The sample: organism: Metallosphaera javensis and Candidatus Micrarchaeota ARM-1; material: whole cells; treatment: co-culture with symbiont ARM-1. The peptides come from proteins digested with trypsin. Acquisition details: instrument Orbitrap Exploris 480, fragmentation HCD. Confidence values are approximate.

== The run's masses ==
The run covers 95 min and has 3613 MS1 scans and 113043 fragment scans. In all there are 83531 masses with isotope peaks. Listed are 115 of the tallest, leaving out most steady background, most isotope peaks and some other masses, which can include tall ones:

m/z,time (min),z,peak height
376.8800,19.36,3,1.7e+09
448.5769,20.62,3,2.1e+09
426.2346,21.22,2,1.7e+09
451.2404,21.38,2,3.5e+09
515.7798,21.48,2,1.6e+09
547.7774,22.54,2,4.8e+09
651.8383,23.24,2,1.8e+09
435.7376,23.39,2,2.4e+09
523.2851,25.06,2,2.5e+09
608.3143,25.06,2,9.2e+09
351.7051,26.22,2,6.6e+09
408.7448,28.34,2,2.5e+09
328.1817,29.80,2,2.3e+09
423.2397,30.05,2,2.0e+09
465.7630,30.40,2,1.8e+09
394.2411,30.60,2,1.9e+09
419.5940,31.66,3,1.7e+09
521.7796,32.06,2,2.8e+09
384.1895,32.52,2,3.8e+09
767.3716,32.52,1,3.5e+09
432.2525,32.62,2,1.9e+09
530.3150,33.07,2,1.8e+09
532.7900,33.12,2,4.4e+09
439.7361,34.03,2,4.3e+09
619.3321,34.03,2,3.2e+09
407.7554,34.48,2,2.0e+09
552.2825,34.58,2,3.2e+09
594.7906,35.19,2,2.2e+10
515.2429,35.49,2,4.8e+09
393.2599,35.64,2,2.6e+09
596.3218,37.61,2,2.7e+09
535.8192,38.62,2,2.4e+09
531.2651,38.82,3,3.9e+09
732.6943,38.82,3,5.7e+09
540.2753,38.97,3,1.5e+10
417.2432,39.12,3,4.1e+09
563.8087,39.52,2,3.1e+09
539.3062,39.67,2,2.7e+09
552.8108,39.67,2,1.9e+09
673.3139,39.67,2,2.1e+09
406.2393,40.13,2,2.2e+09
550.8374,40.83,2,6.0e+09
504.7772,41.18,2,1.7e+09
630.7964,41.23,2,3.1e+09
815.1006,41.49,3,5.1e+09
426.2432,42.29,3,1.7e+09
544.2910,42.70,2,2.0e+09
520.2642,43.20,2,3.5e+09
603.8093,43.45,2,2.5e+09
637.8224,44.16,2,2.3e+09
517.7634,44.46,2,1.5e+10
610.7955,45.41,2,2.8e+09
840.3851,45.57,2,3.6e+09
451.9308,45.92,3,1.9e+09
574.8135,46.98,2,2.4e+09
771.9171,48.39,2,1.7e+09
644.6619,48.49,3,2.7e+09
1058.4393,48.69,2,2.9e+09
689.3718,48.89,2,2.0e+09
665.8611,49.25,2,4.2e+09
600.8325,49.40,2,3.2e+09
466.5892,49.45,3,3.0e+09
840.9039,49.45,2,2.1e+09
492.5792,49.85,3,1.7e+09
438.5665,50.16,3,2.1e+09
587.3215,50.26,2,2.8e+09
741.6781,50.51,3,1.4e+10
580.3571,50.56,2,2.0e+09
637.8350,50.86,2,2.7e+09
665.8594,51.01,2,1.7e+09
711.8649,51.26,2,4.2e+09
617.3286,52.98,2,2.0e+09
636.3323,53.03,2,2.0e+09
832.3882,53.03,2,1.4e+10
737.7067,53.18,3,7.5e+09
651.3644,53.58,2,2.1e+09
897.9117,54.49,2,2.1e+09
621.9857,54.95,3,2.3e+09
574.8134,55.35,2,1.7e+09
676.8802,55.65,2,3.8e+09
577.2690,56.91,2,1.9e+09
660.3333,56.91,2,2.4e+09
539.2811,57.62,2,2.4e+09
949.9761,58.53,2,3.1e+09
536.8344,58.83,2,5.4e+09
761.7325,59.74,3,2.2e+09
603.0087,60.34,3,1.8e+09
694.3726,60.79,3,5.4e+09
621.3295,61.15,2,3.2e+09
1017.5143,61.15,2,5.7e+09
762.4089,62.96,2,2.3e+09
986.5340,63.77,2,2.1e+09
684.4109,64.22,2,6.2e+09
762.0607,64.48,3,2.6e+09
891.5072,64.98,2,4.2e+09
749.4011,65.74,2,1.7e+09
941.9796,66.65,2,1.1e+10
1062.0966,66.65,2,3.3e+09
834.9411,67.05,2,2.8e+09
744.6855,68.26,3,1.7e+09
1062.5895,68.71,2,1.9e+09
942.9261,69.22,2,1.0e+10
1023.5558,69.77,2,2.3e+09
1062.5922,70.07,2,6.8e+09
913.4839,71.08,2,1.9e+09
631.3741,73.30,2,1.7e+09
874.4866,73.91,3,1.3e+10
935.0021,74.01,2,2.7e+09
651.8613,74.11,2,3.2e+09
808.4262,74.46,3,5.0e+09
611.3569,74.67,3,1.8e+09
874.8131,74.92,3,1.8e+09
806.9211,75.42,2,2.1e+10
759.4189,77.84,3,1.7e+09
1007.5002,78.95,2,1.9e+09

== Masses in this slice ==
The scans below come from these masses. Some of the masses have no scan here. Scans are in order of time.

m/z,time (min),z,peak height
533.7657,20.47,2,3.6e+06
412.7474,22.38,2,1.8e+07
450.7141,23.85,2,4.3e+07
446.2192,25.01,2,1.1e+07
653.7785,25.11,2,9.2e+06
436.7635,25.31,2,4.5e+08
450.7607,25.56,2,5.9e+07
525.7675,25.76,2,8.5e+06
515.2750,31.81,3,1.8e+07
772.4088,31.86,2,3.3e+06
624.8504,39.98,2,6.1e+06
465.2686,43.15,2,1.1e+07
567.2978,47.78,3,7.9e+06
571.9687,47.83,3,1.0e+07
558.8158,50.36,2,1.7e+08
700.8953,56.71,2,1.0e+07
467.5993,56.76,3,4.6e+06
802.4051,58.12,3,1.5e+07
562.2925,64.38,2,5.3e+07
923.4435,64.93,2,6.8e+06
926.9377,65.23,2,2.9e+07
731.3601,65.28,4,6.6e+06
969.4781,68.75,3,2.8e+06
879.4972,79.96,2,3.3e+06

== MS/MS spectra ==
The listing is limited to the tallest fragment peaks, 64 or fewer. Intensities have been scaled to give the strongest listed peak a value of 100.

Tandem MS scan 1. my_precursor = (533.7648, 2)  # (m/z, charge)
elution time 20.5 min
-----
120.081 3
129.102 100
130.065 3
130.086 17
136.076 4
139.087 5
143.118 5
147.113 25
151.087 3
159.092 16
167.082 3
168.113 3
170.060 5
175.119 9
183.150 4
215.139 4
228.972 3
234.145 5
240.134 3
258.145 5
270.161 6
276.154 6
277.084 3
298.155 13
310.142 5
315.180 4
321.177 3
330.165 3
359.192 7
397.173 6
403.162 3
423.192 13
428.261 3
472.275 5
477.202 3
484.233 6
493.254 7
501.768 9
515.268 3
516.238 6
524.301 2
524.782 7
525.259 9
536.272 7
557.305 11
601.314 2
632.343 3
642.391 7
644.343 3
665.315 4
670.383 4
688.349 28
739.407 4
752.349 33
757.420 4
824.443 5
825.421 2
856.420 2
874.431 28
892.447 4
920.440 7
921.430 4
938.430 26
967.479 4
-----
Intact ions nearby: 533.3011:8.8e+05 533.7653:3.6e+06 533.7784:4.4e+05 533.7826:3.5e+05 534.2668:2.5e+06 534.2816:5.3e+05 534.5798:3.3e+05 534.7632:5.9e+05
Hits:
- KWSEIM[Oxidation]EK (confidence 0.99)
Marked peaks:
m/z 129.10: y1-H2O
m/z 752.35: y6
m/z 688.35: y6-CH4SO
m/z 874.43: y7-CH4SO
m/z 938.43: y7
m/z 147.11: y1
m/z 130.09: y1-NH3
m/z 159.09: imm(W)
m/z 298.16: b2-NH3
m/z 423.19: y3
m/z 501.77: p-CH4SO 2+
m/z 525.26: p-NH3 2+
m/z 359.19: y3-CH4SO
m/z 536.27: y4
m/z 276.15: y2
m/z 258.15: y2-H2O
m/z 472.28: y4-CH4SO
m/z 315.18: b2
m/z 665.32: y5
m/z 403.16: int. WSE
m/z 477.20: int. SEIM[Oxidation]
m/z 330.17: int. SEI
m/z 644.34: b5
m/z 856.42: b7-CH4SO

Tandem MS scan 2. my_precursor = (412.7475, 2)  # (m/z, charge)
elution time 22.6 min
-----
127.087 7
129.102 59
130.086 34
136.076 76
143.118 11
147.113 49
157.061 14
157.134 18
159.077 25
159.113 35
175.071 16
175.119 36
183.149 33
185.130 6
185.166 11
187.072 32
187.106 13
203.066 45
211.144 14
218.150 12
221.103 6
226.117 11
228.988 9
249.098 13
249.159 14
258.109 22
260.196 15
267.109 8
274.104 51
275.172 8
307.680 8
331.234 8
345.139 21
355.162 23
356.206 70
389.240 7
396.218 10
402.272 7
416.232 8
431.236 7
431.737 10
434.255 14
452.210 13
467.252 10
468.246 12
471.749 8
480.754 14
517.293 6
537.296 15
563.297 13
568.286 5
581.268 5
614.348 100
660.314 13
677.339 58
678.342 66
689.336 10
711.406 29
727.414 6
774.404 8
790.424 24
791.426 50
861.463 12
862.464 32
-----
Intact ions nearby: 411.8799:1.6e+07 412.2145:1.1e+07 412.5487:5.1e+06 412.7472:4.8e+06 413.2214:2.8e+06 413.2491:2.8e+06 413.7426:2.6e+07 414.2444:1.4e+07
Hits:
- LPPQEIK (confidence 0.99)
Marked peaks:
m/z 614.35: y5
m/z 356.21: y6 2+
m/z 129.10: y1-H2O
m/z 147.11: y1
m/z 130.09: y1-NH3
m/z 183.15: a2
m/z 711.41: y6
m/z 355.16: int. PQE
m/z 260.20: y2
m/z 211.14: b2
m/z 468.25: int. PQEI
m/z 307.68: y5 2+
m/z 389.24: y3

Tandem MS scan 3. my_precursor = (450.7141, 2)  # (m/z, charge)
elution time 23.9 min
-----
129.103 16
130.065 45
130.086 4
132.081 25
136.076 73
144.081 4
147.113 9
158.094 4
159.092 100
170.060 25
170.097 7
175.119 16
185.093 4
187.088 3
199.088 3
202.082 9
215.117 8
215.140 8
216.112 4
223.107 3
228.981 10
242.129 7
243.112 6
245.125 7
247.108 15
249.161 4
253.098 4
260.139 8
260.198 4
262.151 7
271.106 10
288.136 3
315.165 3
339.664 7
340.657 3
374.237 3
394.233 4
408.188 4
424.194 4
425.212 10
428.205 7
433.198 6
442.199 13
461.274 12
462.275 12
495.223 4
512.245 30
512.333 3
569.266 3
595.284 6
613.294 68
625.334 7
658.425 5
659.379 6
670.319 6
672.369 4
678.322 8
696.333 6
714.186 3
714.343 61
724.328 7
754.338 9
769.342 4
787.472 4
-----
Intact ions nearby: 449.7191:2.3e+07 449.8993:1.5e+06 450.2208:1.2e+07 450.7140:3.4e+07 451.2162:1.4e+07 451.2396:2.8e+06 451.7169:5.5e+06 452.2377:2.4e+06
Hits:
- WTTSYSR (confidence 0.99)
Marked peaks:
m/z 159.09: imm(W)
m/z 136.08: imm(Y)
m/z 613.29: y5
m/z 714.34: y6
m/z 512.25: y4
m/z 175.12: y1
m/z 442.20: p-NH3 2+
m/z 425.21: y3
m/z 260.14: a2
m/z 262.15: y2
m/z 245.13: y2-NH3
m/z 696.33: y6-H2O
m/z 595.28: y5-H2O
m/z 158.09: y1-NH3
m/z 408.19: y3-NH3
m/z 495.22: y4-NH3
m/z 288.14: b2

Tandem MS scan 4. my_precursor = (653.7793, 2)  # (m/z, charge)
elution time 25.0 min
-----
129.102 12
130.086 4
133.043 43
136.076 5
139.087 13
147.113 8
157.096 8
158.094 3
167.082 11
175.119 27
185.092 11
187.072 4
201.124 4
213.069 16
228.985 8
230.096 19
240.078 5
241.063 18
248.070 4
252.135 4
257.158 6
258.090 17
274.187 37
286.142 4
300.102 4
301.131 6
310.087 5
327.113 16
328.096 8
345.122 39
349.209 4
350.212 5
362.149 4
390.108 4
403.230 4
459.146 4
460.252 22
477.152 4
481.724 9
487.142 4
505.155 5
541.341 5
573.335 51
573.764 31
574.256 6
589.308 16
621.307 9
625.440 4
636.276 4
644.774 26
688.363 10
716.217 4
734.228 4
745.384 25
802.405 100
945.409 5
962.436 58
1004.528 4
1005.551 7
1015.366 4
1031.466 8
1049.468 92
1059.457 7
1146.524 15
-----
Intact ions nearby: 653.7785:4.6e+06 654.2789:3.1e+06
Hits:
- C[Carbamidomethyl]PSC[Carbamidomethyl]GGDLGEVR (confidence 0.99)
Marked peaks:
m/z 802.41: y8
m/z 1049.47: y10
m/z 962.44: y9
m/z 573.34: y5
m/z 133.04: a1
m/z 345.12: b3
m/z 274.19: y2
m/z 573.76: y11 2+
m/z 175.12: y1
m/z 644.77: p-H2O 2+
m/z 745.38: y7
m/z 460.25: y4
m/z 230.10: a2
m/z 258.09: b2
m/z 327.11: b3-H2O
m/z 1146.52: y11
m/z 185.09: int. PS
m/z 167.08: int. PS-H2O
m/z 688.36: y6
m/z 481.72: y9 2+
m/z 1031.47: y10-H2O
m/z 157.10: int. PS-CO
m/z 257.16: y2-NH3
m/z 240.08: b2-H2O
m/z 945.41: y9-NH3
m/z 505.16: b4
m/z 187.07: int. GE
m/z 390.11: int. C[Carbamidomethyl]GGD
m/z 248.07: int. SC[Carbamidomethyl]
m/z 734.23: b7
m/z 487.14: b4-H2O
m/z 403.23: y3
m/z 286.14: int. GDL
m/z 1015.37: b10-H2O
m/z 716.22: b7-H2O
m/z 158.09: y1-NH3

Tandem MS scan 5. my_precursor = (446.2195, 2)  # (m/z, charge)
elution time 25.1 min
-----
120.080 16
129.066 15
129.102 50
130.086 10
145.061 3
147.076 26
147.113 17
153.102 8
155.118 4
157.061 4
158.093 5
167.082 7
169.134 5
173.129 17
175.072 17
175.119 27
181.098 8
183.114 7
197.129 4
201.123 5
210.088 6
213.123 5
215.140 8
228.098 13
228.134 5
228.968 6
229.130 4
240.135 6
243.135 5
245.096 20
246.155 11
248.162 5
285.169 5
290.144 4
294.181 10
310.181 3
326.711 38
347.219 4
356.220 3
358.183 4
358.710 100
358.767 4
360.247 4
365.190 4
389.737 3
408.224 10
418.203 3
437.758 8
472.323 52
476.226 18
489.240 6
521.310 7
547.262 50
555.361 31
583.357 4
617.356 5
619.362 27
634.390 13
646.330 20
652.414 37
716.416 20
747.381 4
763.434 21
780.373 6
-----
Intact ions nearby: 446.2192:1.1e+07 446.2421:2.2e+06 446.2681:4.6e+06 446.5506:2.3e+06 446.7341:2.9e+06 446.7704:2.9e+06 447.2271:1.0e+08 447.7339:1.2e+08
Hits:
- GSTVAWDR (confidence 0.95)
Marked peaks:
m/z 547.26: y4
m/z 175.12: y1
m/z 646.33: y5
m/z 476.23: y3
m/z 228.10: b3-H2O
m/z 158.09: y1-NH3
m/z 747.38: y6
m/z 290.14: y2
m/z 365.19: y6-H2O 2+
m/z 145.06: b2

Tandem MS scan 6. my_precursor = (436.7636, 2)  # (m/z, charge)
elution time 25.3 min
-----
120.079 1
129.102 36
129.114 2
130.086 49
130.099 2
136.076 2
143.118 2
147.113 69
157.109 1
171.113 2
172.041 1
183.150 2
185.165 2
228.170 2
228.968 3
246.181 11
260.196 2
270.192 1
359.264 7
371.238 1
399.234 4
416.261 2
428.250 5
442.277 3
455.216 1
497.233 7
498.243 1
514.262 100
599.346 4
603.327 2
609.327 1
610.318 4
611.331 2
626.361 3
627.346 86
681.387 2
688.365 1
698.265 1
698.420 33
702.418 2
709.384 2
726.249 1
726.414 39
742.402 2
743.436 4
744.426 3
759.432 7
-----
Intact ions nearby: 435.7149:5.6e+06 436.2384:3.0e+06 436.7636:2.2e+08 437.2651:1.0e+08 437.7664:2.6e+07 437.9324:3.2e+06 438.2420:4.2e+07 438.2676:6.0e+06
Hits:
- IRDELVK (confidence 0.70)
Marked peaks:
m/z 514.26: b4
m/z 627.35: b5
m/z 147.11: y1
m/z 130.09: y1-NH3
m/z 726.41: b6
m/z 129.10: y1-H2O
m/z 698.42: a6
m/z 246.18: y2
m/z 759.43: y6
m/z 497.23: b4-NH3
m/z 359.26: y3
m/z 428.25: p-NH3 2+
m/z 610.32: b5-NH3
m/z 129.11: imm(R)
m/z 709.38: b6-NH3
m/z 228.17: y2-H2O
m/z 742.40: y6-NH3
m/z 270.19: b2

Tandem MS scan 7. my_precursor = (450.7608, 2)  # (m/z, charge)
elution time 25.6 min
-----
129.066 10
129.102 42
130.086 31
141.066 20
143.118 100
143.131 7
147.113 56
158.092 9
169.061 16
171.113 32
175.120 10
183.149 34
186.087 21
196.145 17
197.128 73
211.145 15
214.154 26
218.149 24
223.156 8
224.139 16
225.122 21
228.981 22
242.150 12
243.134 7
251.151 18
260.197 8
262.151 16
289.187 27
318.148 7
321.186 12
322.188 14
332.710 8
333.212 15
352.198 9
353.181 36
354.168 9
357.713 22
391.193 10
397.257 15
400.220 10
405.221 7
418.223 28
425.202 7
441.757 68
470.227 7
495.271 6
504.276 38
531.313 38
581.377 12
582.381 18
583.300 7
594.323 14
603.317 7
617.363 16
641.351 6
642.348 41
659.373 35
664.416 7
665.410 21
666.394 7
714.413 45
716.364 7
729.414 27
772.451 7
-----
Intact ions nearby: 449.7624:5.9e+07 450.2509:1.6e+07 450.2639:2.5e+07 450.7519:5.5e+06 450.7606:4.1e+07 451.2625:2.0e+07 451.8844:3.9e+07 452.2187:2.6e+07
Hits:
- QLQLEAAK (confidence 0.99)
Marked peaks:
m/z 441.76: p-H2O 2+
m/z 147.11: y1
m/z 129.10: y1-H2O
m/z 642.35: y6-NH3
m/z 531.31: y5
m/z 353.18: b3-NH3
m/z 659.37: y6
m/z 130.09: y1-NH3
m/z 418.22: y4
m/z 289.19: y3
m/z 214.15: a2
m/z 218.15: y2
m/z 225.12: b2-NH3
m/z 224.14: b2-H2O
m/z 594.32: b5-H2O
m/z 321.19: y6-H2O 2+
m/z 242.15: b2
m/z 400.22: y4-H2O
m/z 352.20: b3-H2O
m/z 772.45: y7
m/z 641.35: y6-H2O

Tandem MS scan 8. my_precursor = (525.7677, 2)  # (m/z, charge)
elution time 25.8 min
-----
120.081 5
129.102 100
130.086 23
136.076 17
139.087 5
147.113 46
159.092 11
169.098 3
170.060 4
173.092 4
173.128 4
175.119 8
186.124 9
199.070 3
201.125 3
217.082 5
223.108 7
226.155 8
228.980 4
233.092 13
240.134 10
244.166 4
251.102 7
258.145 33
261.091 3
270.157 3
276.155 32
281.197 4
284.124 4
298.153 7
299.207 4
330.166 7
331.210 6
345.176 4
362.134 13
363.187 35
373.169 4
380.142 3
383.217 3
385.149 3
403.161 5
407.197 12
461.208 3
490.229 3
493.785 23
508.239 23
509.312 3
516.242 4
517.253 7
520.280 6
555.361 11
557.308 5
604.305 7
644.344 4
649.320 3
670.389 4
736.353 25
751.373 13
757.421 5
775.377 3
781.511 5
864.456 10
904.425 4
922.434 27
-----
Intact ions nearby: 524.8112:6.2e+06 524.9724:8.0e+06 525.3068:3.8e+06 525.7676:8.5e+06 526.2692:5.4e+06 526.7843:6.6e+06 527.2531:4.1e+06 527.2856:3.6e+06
Against scan 1, the neutral mass is about 15.99 Da lighter. Recurring here: scan 1's b5, y1 and y2. Moved by the same mass: that scan's y3 to 407.20, y4 to 520.28, y5 to 649.32, y6 to 736.35, y7 to 922.43.
Hits:
- KWSEIMEK (confidence 0.99)
Marked peaks:
m/z 129.10: y1-H2O
m/z 147.11: y1
m/z 258.15: y2-H2O
m/z 276.16: y2
m/z 922.43: y7
m/z 736.35: y6
m/z 130.09: y1-NH3
m/z 407.20: y3
m/z 159.09: imm(W)
m/z 298.15: b2-NH3
m/z 517.25: p-NH3 2+
m/z 330.17: int. SEI
m/z 520.28: y4
m/z 403.16: int. WSE
m/z 644.34: b5
m/z 904.43: b7
m/z 516.24: int. WSEI
m/z 775.38: b6
m/z 461.21: int. SEIM
m/z 649.32: y5
m/z 385.15: int. WSE-H2O

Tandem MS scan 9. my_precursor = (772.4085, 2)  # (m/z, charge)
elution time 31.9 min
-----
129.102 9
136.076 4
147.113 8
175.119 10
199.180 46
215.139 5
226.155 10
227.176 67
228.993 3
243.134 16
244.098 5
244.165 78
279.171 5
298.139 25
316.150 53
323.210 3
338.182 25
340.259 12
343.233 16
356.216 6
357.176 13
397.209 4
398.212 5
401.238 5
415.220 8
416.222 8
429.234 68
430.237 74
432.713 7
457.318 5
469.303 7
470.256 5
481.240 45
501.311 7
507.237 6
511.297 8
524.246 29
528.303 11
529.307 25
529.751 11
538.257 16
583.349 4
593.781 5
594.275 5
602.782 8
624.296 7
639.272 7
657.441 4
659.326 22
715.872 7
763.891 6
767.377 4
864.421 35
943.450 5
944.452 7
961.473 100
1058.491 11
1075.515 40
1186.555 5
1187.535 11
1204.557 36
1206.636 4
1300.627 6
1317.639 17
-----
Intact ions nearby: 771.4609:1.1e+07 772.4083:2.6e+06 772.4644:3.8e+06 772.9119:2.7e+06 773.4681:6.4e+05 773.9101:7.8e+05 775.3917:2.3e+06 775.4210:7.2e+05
Hits:
- LLIENPPKDGEYR (confidence 0.99)
Marked peaks:
m/z 961.47: y8
m/z 227.18: b2
m/z 199.18: a2
m/z 481.24: y8 2+
m/z 1075.52: y9
m/z 1204.56: y10
m/z 864.42: y7
m/z 524.25: y4
m/z 338.18: y2
m/z 659.33: y11 2+
m/z 1317.64: y11
m/z 538.26: y9 2+
m/z 243.13: int. IE
m/z 357.18: int. IEN
m/z 340.26: b3
m/z 1058.49: y9-NH3
m/z 1187.54: y10-NH3
m/z 529.75: y9-NH3 2+
m/z 175.12: y1
m/z 226.16: int. PK
m/z 602.78: y10 2+
m/z 432.71: y7 2+
m/z 639.27: y5
m/z 715.87: y12 2+
m/z 944.45: y8-NH3
m/z 469.30: b4
m/z 624.30: int. PPKDGE
m/z 356.22: int. LIE
m/z 763.89: p-NH3 2+
m/z 1300.63: y11-NH3
m/z 594.28: y10-NH3 2+
m/z 1186.56: y10-H2O
m/z 593.78: y10-H2O 2+
m/z 215.14: int. IE-CO
m/z 136.08: imm(Y)
m/z 583.35: b5
m/z 1206.64: b11
m/z 323.21: int. PPK

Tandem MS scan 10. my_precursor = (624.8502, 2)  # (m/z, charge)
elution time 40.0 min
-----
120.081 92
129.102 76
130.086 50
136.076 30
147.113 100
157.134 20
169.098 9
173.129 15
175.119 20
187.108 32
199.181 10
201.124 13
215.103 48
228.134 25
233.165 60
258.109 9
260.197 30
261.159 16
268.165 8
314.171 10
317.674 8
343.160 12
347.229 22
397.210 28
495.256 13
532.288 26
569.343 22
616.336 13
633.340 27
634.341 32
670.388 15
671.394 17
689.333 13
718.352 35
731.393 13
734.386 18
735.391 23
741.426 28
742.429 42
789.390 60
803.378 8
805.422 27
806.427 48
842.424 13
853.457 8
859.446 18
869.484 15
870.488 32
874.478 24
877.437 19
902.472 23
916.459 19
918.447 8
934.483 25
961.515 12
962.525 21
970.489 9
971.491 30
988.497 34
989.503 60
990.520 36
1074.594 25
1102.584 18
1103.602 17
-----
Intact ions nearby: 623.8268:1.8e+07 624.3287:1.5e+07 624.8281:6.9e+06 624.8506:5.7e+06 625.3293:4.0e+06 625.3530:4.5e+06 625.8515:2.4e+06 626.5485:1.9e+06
Hits:
- RFLDGEAISIK (confidence 0.99)
Marked peaks:
m/z 147.11: y1
m/z 120.08: imm(F)
m/z 129.10: y1-H2O
m/z 989.50: b9
m/z 789.39: b7
m/z 130.09: y1-NH3
m/z 718.35: b6
m/z 971.49: b9-H2O
m/z 260.20: y2
m/z 532.29: b4
m/z 1074.59: a10
m/z 874.48: a8
m/z 902.47: b8
m/z 347.23: y3
m/z 1102.58: b10
m/z 495.26: b9 2+
m/z 616.34: p-NH3 2+
m/z 961.52: a9
m/z 314.17: int. EAI
m/z 258.11: int. GEA

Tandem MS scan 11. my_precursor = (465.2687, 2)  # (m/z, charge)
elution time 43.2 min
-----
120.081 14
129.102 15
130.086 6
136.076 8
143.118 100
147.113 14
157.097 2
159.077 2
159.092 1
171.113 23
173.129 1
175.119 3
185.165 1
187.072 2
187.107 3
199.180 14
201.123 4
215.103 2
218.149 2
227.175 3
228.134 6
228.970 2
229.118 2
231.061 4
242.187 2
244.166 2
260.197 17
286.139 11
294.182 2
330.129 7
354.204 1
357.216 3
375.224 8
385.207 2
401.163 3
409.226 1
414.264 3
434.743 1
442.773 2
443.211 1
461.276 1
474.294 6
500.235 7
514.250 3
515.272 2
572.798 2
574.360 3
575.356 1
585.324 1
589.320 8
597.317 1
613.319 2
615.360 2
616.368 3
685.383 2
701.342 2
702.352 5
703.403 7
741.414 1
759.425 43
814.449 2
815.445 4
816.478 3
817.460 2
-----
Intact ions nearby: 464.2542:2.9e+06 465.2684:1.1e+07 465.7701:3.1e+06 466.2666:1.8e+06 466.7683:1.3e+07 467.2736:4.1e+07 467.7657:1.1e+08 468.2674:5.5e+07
Hits:
- AVGLDVDLK (confidence 0.98)
Marked peaks:
m/z 143.12: a2
m/z 759.43: y7
m/z 171.11: b2
m/z 260.20: y2
m/z 129.10: y1-H2O
m/z 147.11: y1
m/z 286.14: int. GLD
m/z 589.32: y5
m/z 375.22: y3
m/z 330.13: int. DVD
m/z 130.09: y1-NH3
m/z 474.29: y4
m/z 228.13: b3
m/z 201.12: int. LD-CO
m/z 187.11: int. DV-CO
m/z 357.22: y3-H2O
m/z 385.21: int. VGLD
m/z 215.10: int. DV
m/z 229.12: int. LD
m/z 685.38: y6-NH3
m/z 242.19: y2-H2O
m/z 157.10: int. VG
m/z 443.21: int. LDVD
m/z 741.41: y7-H2O

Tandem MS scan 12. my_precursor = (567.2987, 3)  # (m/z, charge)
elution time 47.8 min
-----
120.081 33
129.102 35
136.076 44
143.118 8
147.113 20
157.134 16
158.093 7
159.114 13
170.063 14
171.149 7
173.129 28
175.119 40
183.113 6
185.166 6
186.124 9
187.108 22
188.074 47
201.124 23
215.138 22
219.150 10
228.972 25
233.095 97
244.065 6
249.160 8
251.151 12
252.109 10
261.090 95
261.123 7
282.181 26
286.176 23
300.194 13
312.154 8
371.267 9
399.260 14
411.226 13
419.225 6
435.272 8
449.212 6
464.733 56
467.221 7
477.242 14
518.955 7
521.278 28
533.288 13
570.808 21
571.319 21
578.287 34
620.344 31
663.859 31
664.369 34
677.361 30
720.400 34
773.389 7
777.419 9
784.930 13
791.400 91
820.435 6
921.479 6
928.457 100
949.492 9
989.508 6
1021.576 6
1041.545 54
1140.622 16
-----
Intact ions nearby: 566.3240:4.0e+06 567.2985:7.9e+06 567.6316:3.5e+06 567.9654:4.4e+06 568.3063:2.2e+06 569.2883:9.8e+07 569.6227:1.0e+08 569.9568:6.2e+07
Hits:
- MEISVVLHNVTSSQR (confidence 0.99)
Marked peaks:
m/z 928.46: y8
m/z 233.10: a2
m/z 261.09: b2
m/z 791.40: y7
m/z 464.73: y8 2+
m/z 1041.55: y9
m/z 175.12: y1
m/z 578.29: y5
m/z 720.40: y13 2+
m/z 620.34: y11 2+
m/z 663.86: y12 2+
m/z 677.36: y6
m/z 173.13: int. IS-CO
m/z 521.28: y9 2+
m/z 282.18: int. ISV-H2O
m/z 286.18: int. SVV
m/z 201.12: int. IS
m/z 187.11: int. SV
m/z 570.81: y10 2+
m/z 1140.62: y10
m/z 477.24: y4
m/z 399.26: int. ISVV
m/z 159.11: int. SV-CO
m/z 784.93: y14 2+
m/z 300.19: int. ISV
m/z 251.15: int. LH
m/z 252.11: int. HN
m/z 158.09: y1-NH3
m/z 773.39: y7-H2O
m/z 183.11: int. IS-H2O

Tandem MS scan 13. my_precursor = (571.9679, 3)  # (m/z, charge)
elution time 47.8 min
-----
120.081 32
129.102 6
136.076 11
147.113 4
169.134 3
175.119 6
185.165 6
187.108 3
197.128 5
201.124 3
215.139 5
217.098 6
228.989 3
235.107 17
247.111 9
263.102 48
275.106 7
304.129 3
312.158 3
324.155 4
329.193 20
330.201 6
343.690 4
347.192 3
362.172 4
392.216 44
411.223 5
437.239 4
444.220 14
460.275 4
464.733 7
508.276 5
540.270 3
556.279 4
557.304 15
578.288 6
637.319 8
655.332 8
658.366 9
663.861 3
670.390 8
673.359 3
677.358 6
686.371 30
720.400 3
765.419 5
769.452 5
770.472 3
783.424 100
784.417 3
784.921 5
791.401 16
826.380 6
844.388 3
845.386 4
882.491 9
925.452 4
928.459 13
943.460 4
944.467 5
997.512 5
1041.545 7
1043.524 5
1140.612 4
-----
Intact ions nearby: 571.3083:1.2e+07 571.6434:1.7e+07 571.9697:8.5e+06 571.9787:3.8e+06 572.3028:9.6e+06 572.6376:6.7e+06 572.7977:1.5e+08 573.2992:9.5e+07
Compared with scan 12, this peptide measures about 14.01 Da heavier. Recurring here: scan 12's y6, y7, y8, y8 2+, y9, y10, y12 2+ and y13 2+. Moved by the same mass: that scan's b2 to 275.11.
Hits:
- ME[Methyl]ISVVLHNVTSSQR (confidence 0.80)
Marked peaks:
m/z 783.42: y14-NH3 2+
m/z 791.40: y7
m/z 928.46: y8
m/z 247.11: a2
m/z 1041.55: y9
m/z 464.73: y8 2+
m/z 275.11: b2
m/z 578.29: y5
m/z 175.12: y1
m/z 677.36: y6
m/z 1140.61: y10
m/z 556.28: b5-H2O
m/z 663.86: y12 2+
m/z 673.36: b6
m/z 720.40: y13 2+

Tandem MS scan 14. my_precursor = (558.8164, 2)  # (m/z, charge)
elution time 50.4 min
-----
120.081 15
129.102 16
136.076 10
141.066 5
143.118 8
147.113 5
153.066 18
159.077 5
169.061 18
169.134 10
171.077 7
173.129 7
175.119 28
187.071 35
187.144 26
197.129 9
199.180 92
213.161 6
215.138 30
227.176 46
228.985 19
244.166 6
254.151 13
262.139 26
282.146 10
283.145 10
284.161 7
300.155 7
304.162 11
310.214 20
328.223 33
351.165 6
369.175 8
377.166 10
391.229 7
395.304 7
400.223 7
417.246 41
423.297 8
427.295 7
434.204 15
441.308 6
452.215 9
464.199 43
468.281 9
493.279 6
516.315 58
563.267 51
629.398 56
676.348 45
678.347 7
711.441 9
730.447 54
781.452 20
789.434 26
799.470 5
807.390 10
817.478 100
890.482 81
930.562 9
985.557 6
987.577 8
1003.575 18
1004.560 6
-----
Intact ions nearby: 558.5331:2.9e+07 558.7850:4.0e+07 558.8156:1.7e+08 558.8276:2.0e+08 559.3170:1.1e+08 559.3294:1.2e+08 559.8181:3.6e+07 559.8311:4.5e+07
Hits:
- EGLSTIVLER (confidence 0.99)
Marked peaks:
m/z 817.48: y7
m/z 516.32: y4
m/z 629.40: y5
m/z 730.45: y6
m/z 417.25: y3
m/z 187.07: b2
m/z 175.12: y1
m/z 169.06: b2-H2O
m/z 304.16: y2
m/z 282.15: b3-H2O
m/z 930.56: y8
m/z 369.18: b4-H2O
m/z 987.58: y9
m/z 400.22: y3-NH3
m/z 300.16: b3
m/z 427.30: int. TIVL
m/z 159.08: a2
m/z 799.47: y7-H2O

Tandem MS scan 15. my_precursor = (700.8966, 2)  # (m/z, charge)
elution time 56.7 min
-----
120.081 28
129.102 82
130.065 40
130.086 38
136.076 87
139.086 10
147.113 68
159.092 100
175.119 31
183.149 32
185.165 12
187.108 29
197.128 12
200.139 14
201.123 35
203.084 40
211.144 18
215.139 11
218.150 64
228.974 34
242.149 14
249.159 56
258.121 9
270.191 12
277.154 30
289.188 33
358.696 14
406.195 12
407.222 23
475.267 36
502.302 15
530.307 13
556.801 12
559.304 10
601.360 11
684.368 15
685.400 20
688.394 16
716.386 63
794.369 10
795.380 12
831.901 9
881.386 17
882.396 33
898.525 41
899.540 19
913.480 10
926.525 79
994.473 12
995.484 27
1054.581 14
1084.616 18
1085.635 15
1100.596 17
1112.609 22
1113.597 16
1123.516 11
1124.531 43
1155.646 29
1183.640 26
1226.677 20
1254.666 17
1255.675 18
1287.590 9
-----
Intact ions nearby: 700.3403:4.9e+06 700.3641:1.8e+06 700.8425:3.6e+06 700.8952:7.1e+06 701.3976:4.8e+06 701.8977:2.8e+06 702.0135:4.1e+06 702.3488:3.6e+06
Hits:
- RIPYWPIWAAK (confidence 0.99)
Marked peaks:
m/z 159.09: imm(W)
m/z 136.08: imm(Y)
m/z 129.10: y1-H2O
m/z 926.53: b7
m/z 147.11: y1
m/z 218.15: y2
m/z 716.39: b5
m/z 898.53: a7
m/z 130.09: y1-NH3
m/z 475.27: y4
m/z 201.12: y2-NH3
m/z 289.19: y3
m/z 183.15: int. IP-CO
m/z 1155.65: a9
m/z 1183.64: b9
m/z 407.22: b6 2+
m/z 1112.61: b8
m/z 1226.68: a10
m/z 685.40: y6
m/z 1255.68: b10 13C
m/z 211.14: int. IP
m/z 1254.67: b10
m/z 688.39: a5
m/z 358.70: b5 2+
m/z 200.14: y2-H2O
m/z 530.31: b4
m/z 270.19: b2
m/z 556.80: b8 2+
m/z 258.12: int. WA

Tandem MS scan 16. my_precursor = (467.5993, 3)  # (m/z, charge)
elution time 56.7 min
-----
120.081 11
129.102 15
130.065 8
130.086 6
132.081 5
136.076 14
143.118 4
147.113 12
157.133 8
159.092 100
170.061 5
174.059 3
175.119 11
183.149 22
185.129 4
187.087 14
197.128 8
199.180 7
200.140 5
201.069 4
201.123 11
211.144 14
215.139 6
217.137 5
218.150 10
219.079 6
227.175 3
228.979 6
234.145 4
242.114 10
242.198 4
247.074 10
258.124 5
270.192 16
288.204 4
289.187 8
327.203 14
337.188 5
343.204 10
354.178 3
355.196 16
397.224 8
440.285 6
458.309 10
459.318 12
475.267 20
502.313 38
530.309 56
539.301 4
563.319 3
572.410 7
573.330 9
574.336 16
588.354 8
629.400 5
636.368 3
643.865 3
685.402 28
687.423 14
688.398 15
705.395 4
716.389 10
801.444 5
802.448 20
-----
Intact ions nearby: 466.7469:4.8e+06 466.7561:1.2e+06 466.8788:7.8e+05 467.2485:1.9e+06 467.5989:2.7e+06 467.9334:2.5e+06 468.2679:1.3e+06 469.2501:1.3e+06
The same neutral mass as scan 15, in a different charge state and at about the same time. The peaks in common include that scan's b2, b4, b5, y1, y2, y3, y4 and y6.
Hits:
- RIPYWPIWAAK (confidence 0.99)
Marked peaks:
m/z 159.09: imm(W)
m/z 530.31: b4
m/z 502.31: a4
m/z 685.40: y6
m/z 183.15: int. IP-CO
m/z 475.27: y4
m/z 270.19: b2
m/z 129.10: y1-H2O
m/z 136.08: imm(Y)
m/z 211.14: int. IP
m/z 147.11: y1
m/z 175.12: b3-H2O 2+
m/z 201.12: y2-NH3
m/z 716.39: b5
m/z 343.20: y6 2+
m/z 218.15: y2
m/z 588.35: y5
m/z 289.19: y3
m/z 397.22: int. WPI
m/z 130.09: y1-NH3
m/z 258.12: int. WA
m/z 200.14: y2-H2O
m/z 539.30: int. PIWAA
m/z 242.20: a2

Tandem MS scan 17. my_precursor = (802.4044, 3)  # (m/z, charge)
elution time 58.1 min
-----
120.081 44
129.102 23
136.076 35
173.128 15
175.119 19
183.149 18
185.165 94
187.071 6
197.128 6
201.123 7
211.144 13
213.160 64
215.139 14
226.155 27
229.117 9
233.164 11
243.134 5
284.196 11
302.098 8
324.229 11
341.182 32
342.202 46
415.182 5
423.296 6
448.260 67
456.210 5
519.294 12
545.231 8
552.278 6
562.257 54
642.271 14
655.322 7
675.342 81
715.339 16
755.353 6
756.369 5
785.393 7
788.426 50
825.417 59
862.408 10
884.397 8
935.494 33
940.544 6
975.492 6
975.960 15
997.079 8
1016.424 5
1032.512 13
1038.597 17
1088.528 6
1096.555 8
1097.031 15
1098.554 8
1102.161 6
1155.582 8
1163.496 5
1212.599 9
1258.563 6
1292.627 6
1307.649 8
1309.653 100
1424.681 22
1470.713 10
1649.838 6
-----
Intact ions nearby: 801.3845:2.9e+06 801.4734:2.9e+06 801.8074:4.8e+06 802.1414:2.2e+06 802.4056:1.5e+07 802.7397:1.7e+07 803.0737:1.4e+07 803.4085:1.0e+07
Hits:
- LVEIGEDPKDPGGYFIINGSER (confidence 0.99)
Marked peaks:
m/z 1309.65: y12
m/z 185.17: a2
m/z 675.34: y6
m/z 213.16: b2
m/z 825.42: y15 2+
m/z 562.26: y5
m/z 788.43: y7
m/z 342.20: b3
m/z 120.08: imm(F)
m/z 136.08: imm(Y)
m/z 935.49: y8
m/z 341.18: int. DPK
m/z 226.16: int. PK
m/z 1424.68: y13
m/z 175.12: y1
m/z 1097.03: y20 2+
m/z 975.96: y18 2+
m/z 215.14: int. EI-CO
m/z 1032.51: y19 2+
m/z 1470.71: b14
m/z 1212.60: y11
m/z 229.12: int. VE
m/z 1096.56: b10
m/z 302.10: int. GED
m/z 1155.58: y10
m/z 1098.55: y9
m/z 545.23: y5-NH3
m/z 1307.65: b13
m/z 201.12: int. VE-CO
m/z 1649.84: y15
m/z 187.07: int. GE
m/z 1292.63: y12-NH3
m/z 552.28: int. PKDPGG
m/z 243.13: int. EI
m/z 456.21: int. DPKD
m/z 415.18: int. IGED

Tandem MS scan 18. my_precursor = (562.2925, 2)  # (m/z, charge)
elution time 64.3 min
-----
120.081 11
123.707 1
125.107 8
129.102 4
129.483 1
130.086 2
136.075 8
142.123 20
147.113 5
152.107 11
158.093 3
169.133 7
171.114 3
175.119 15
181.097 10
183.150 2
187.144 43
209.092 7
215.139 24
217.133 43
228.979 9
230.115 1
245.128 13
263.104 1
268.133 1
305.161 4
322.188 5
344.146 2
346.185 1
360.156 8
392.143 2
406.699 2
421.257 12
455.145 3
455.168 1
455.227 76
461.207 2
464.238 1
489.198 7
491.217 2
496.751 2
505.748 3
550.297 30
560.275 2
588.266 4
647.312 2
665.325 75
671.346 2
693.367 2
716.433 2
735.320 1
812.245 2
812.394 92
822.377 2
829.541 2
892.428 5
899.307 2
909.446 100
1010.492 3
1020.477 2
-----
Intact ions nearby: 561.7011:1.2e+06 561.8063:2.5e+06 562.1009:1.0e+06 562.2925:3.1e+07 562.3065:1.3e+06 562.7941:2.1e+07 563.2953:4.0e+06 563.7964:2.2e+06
Hits:
- LTPFDEVFR (confidence 0.99)
Marked peaks:
m/z 909.45: y7
m/z 812.39: y6
m/z 455.23: y7 2+
m/z 665.33: y5
m/z 187.14: a2
m/z 217.13: int. PF-CO
m/z 550.30: y4
m/z 215.14: b2
m/z 175.12: y1
m/z 245.13: int. PF
m/z 421.26: y3
m/z 120.08: imm(F)
m/z 360.16: int. PFD
m/z 489.20: int. PFDE
m/z 322.19: y2
m/z 588.27: int. PFDEV
m/z 305.16: y2-NH3
m/z 505.75: y8 2+
m/z 1010.49: y8
m/z 158.09: y1-NH3
m/z 344.15: int. DEV
m/z 406.70: y6 2+
m/z 392.14: int. FDE
m/z 496.75: y8-H2O 2+
m/z 647.31: y5-H2O
m/z 263.10: int. FD

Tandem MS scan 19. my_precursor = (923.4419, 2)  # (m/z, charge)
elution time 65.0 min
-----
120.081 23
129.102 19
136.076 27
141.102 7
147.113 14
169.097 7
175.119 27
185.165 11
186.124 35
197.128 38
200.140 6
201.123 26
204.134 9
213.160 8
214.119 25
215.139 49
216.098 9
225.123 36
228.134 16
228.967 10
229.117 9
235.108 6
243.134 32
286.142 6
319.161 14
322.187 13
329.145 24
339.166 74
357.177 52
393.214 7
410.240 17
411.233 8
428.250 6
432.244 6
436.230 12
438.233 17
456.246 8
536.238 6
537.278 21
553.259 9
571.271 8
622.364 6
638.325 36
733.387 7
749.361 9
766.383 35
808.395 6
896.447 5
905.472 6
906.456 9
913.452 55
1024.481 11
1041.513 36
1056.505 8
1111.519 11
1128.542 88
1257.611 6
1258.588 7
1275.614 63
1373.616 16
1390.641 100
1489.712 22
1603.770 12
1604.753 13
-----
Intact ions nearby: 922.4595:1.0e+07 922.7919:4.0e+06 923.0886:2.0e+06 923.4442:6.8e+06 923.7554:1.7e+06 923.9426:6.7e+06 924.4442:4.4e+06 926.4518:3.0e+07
Hits:
- ELNVDFSQFQTTNFR (confidence 0.99)
Marked peaks:
m/z 1390.64: y11
m/z 1128.54: y9
m/z 339.17: b3-H2O
m/z 1275.61: y10
m/z 913.45: y7
m/z 357.18: b3
m/z 215.14: a2
m/z 225.12: b2-H2O
m/z 1041.51: y8
m/z 638.33: y5
m/z 766.38: y6
m/z 186.12: int. NV-CO
m/z 243.13: b2
m/z 175.12: y1
m/z 214.12: int. NV
m/z 329.15: int. NVD
m/z 120.08: imm(F)
m/z 1489.71: y12
m/z 537.28: y4
m/z 438.23: b4-H2O
m/z 1373.62: y11-NH3
m/z 228.13: int. LN
m/z 322.19: y2
m/z 436.23: y3
m/z 1111.52: y9-NH3
m/z 1024.48: y8-NH3
m/z 216.10: int. SQ
m/z 553.26: b5-H2O
m/z 749.36: y6-NH3
m/z 456.25: b4
m/z 571.27: b5
m/z 1258.59: y10-NH3
m/z 428.25: a4
m/z 235.11: int. FS
m/z 1257.61: y10-H2O
m/z 200.14: int. LN-CO

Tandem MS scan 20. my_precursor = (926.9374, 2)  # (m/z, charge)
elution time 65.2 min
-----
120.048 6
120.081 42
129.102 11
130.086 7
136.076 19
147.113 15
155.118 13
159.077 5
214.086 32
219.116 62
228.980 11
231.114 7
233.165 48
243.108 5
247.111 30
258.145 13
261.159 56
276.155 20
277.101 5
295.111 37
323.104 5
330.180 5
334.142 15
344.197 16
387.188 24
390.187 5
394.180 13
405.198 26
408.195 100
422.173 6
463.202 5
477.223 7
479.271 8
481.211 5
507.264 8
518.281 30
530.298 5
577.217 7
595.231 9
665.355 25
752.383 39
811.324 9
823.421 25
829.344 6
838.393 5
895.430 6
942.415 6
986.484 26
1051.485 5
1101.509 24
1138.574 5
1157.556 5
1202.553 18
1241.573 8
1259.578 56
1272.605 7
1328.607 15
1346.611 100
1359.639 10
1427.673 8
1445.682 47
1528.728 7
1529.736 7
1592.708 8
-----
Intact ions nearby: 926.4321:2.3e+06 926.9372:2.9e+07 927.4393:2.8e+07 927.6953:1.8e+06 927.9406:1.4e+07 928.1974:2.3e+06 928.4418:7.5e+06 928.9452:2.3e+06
Hits:
- IFM[Oxidation]VSGTDYASFIEEK (confidence 0.99)
Marked peaks:
m/z 1346.61: y12
m/z 408.20: b3
m/z 219.12: int. M[Oxidation]V-CO
m/z 261.16: b2
m/z 1259.58: y11
m/z 233.17: a2
m/z 1445.68: y13
m/z 120.08: imm(F)
m/z 752.38: y6
m/z 295.11: int. FM[Oxidation]
m/z 518.28: y4
m/z 247.11: int. M[Oxidation]V
m/z 986.48: y8
m/z 405.20: y3
m/z 823.42: y7
m/z 665.36: y5
m/z 387.19: y3-H2O
m/z 276.16: y2
m/z 136.08: imm(Y)
m/z 1202.55: y10
m/z 344.20: b3-CH4SO
m/z 1328.61: y12-H2O
m/z 147.11: y1
m/z 334.14: int. M[Oxidation]VS
m/z 394.18: int. FM[Oxidation]V
m/z 258.15: y2-H2O
m/z 129.10: y1-H2O
m/z 1241.57: y11-H2O
m/z 507.26: b4
m/z 1427.67: y13-H2O
m/z 479.27: a4
m/z 1592.71: y14
m/z 130.09: y1-NH3
m/z 530.30: b5-CH4SO
m/z 390.19: b3-H2O
m/z 159.08: int. GT
m/z 481.21: int. FM[Oxidation]VS

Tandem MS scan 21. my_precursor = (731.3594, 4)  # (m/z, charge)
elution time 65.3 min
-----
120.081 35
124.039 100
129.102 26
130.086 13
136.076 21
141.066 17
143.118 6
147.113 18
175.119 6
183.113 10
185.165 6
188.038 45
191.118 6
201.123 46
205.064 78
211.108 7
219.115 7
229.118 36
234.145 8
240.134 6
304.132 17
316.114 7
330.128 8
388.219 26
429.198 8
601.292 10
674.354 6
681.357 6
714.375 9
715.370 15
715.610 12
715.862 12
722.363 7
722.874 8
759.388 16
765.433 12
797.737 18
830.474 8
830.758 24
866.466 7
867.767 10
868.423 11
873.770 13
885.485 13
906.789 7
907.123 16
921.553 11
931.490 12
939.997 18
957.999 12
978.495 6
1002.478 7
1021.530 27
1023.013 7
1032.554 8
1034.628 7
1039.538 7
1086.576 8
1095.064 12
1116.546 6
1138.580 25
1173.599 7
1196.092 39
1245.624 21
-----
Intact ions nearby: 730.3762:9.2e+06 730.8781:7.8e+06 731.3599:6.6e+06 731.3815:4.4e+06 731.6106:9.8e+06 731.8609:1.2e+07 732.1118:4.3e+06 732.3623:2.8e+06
Hits:
- GM[Oxidation]VEVDSFYFSDLERPK[Formyl]PFFVPGSK (confidence 0.60)
Marked peaks:
m/z 205.06: b2
m/z 201.12: int. VE-CO
m/z 1196.09: y20 2+
m/z 229.12: int. VE
m/z 120.08: imm(F)
m/z 1021.53: y17 2+
m/z 129.10: y1-H2O
m/z 388.22: y4
m/z 1138.58: y19 2+
m/z 830.76: y21 3+
m/z 1245.62: y21 2+
m/z 136.08: imm(Y)
m/z 147.11: y1
m/z 797.74: y20 3+
m/z 940.00: y16 2+
m/z 141.07: b2-CH4SO
m/z 304.13: b3
m/z 759.39: y19 3+
m/z 907.12: y23 3+ 13C
m/z 873.77: y22 3+
m/z 130.09: y1-NH3
m/z 1095.06: y18 2+
m/z 765.43: y13 2+
m/z 931.49: y16-NH3 2+
m/z 234.15: y2
m/z 906.79: y23 3+
m/z 866.47: y15 2+
m/z 211.11: int. VE-H2O
m/z 681.36: y17 3+
m/z 240.13: b3-CH4SO

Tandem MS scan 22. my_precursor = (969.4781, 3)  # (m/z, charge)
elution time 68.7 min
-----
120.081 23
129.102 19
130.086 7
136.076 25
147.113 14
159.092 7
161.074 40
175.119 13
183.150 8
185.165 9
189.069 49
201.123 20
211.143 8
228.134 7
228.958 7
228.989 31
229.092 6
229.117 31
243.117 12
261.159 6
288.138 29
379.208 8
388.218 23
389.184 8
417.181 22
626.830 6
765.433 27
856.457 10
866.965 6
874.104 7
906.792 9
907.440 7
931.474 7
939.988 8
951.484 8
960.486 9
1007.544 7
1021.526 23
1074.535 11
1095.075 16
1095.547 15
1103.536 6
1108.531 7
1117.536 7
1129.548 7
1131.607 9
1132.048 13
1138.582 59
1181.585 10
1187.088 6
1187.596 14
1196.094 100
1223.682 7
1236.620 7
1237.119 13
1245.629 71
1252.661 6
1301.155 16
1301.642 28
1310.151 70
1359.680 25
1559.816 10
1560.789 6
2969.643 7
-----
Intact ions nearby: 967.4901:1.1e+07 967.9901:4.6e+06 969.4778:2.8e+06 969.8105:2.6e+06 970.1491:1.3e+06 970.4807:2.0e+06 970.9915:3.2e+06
Hits:
- GMVEVDSFYFSDLERPK[Formyl]PFFVPGSK (confidence 0.30)
Marked peaks:
m/z 1196.09: y20 2+
m/z 1245.63: y21 2+
m/z 1310.15: y22 2+
m/z 1138.58: y19 2+
m/z 189.07: b2
m/z 161.07: a2
m/z 229.12: int. VE
m/z 288.14: b3
m/z 1301.64: y22-NH3 2+
m/z 765.43: y13 2+
m/z 136.08: imm(Y)
m/z 1359.68: y23 2+
m/z 120.08: imm(F)
m/z 388.22: y4
m/z 1021.53: y17 2+
m/z 417.18: b4
m/z 201.12: int. VE-CO
m/z 129.10: y1-H2O
m/z 1095.08: y18 2+
m/z 1301.16: y22-H2O 2+
m/z 147.11: y1
m/z 1187.60: y20-NH3 2+
m/z 1237.12: y21-NH3 2+
m/z 906.79: y23 3+
m/z 1131.61: y10
m/z 939.99: y16 2+
m/z 389.18: a4
m/z 1129.55: y19-H2O 2+
m/z 130.09: y1-NH3
m/z 1236.62: y21-H2O 2+
m/z 931.47: y16-NH3 2+
m/z 1187.09: y20-H2O 2+

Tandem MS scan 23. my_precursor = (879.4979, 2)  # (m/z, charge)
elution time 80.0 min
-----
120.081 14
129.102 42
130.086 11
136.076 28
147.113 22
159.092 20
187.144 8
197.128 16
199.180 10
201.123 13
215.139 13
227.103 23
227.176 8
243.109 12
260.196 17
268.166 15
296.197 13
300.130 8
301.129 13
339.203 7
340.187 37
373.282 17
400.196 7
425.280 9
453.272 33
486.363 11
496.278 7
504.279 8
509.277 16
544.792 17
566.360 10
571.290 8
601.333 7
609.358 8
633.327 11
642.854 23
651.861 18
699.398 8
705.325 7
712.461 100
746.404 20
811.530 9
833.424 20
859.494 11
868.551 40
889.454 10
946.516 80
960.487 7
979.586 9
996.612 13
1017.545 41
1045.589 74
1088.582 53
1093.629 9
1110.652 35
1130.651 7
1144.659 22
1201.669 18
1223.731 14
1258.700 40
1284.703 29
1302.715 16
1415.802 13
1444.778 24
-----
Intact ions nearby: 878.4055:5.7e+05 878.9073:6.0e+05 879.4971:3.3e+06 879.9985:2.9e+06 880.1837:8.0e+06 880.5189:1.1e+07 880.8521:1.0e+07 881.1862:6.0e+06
Hits:
- ISIWNVVSILETIRD (confidence 0.90)
Marked peaks:
m/z 946.52: y8
m/z 1045.59: y9
m/z 1258.70: y11
m/z 1444.78: y12
m/z 1144.66: y10
m/z 159.09: imm(W)
m/z 746.40: y6
m/z 296.20: b3-H2O
m/z 201.12: b2
m/z 859.49: y7
m/z 633.33: y5
m/z 504.28: y4
m/z 400.20: int. WNV

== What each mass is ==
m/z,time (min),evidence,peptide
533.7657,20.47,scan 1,KWSEIM[Oxidation]EK
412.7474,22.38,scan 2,LPPQEIK
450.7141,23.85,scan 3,WTTSYSR
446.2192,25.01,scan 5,GSTVAWDR
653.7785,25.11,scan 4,C[Carbamidomethyl]PSC[Carbamidomethyl]GGDLGEVR
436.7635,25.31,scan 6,IRDELVK (uncertain)
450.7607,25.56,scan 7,QLQLEAAK
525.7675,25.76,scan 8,KWSEIMEK
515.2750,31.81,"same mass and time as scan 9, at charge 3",LLIENPPKDGEYR
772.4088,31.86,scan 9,LLIENPPKDGEYR
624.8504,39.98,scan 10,RFLDGEAISIK
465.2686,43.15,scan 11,AVGLDVDLK
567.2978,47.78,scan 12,MEISVVLHNVTSSQR
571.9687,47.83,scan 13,ME[Methyl]ISVVLHNVTSSQR (uncertain)
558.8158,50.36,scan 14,EGLSTIVLER
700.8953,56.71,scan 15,RIPYWPIWAAK
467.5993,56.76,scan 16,RIPYWPIWAAK
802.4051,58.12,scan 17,LVEIGEDPKDPGGYFIINGSER
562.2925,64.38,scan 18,LTPFDEVFR
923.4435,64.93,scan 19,ELNVDFSQFQTTNFR
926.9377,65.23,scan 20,IFM[Oxidation]VSGTDYASFIEEK
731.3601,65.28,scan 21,GM[Oxidation]VEVDSFYFSDLERPK[Formyl]PFFVPGSK (uncertain)
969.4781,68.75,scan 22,GMVEVDSFYFSDLERPK[Formyl]PFFVPGSK (only a guess)
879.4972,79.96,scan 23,ISIWNVVSILETIRD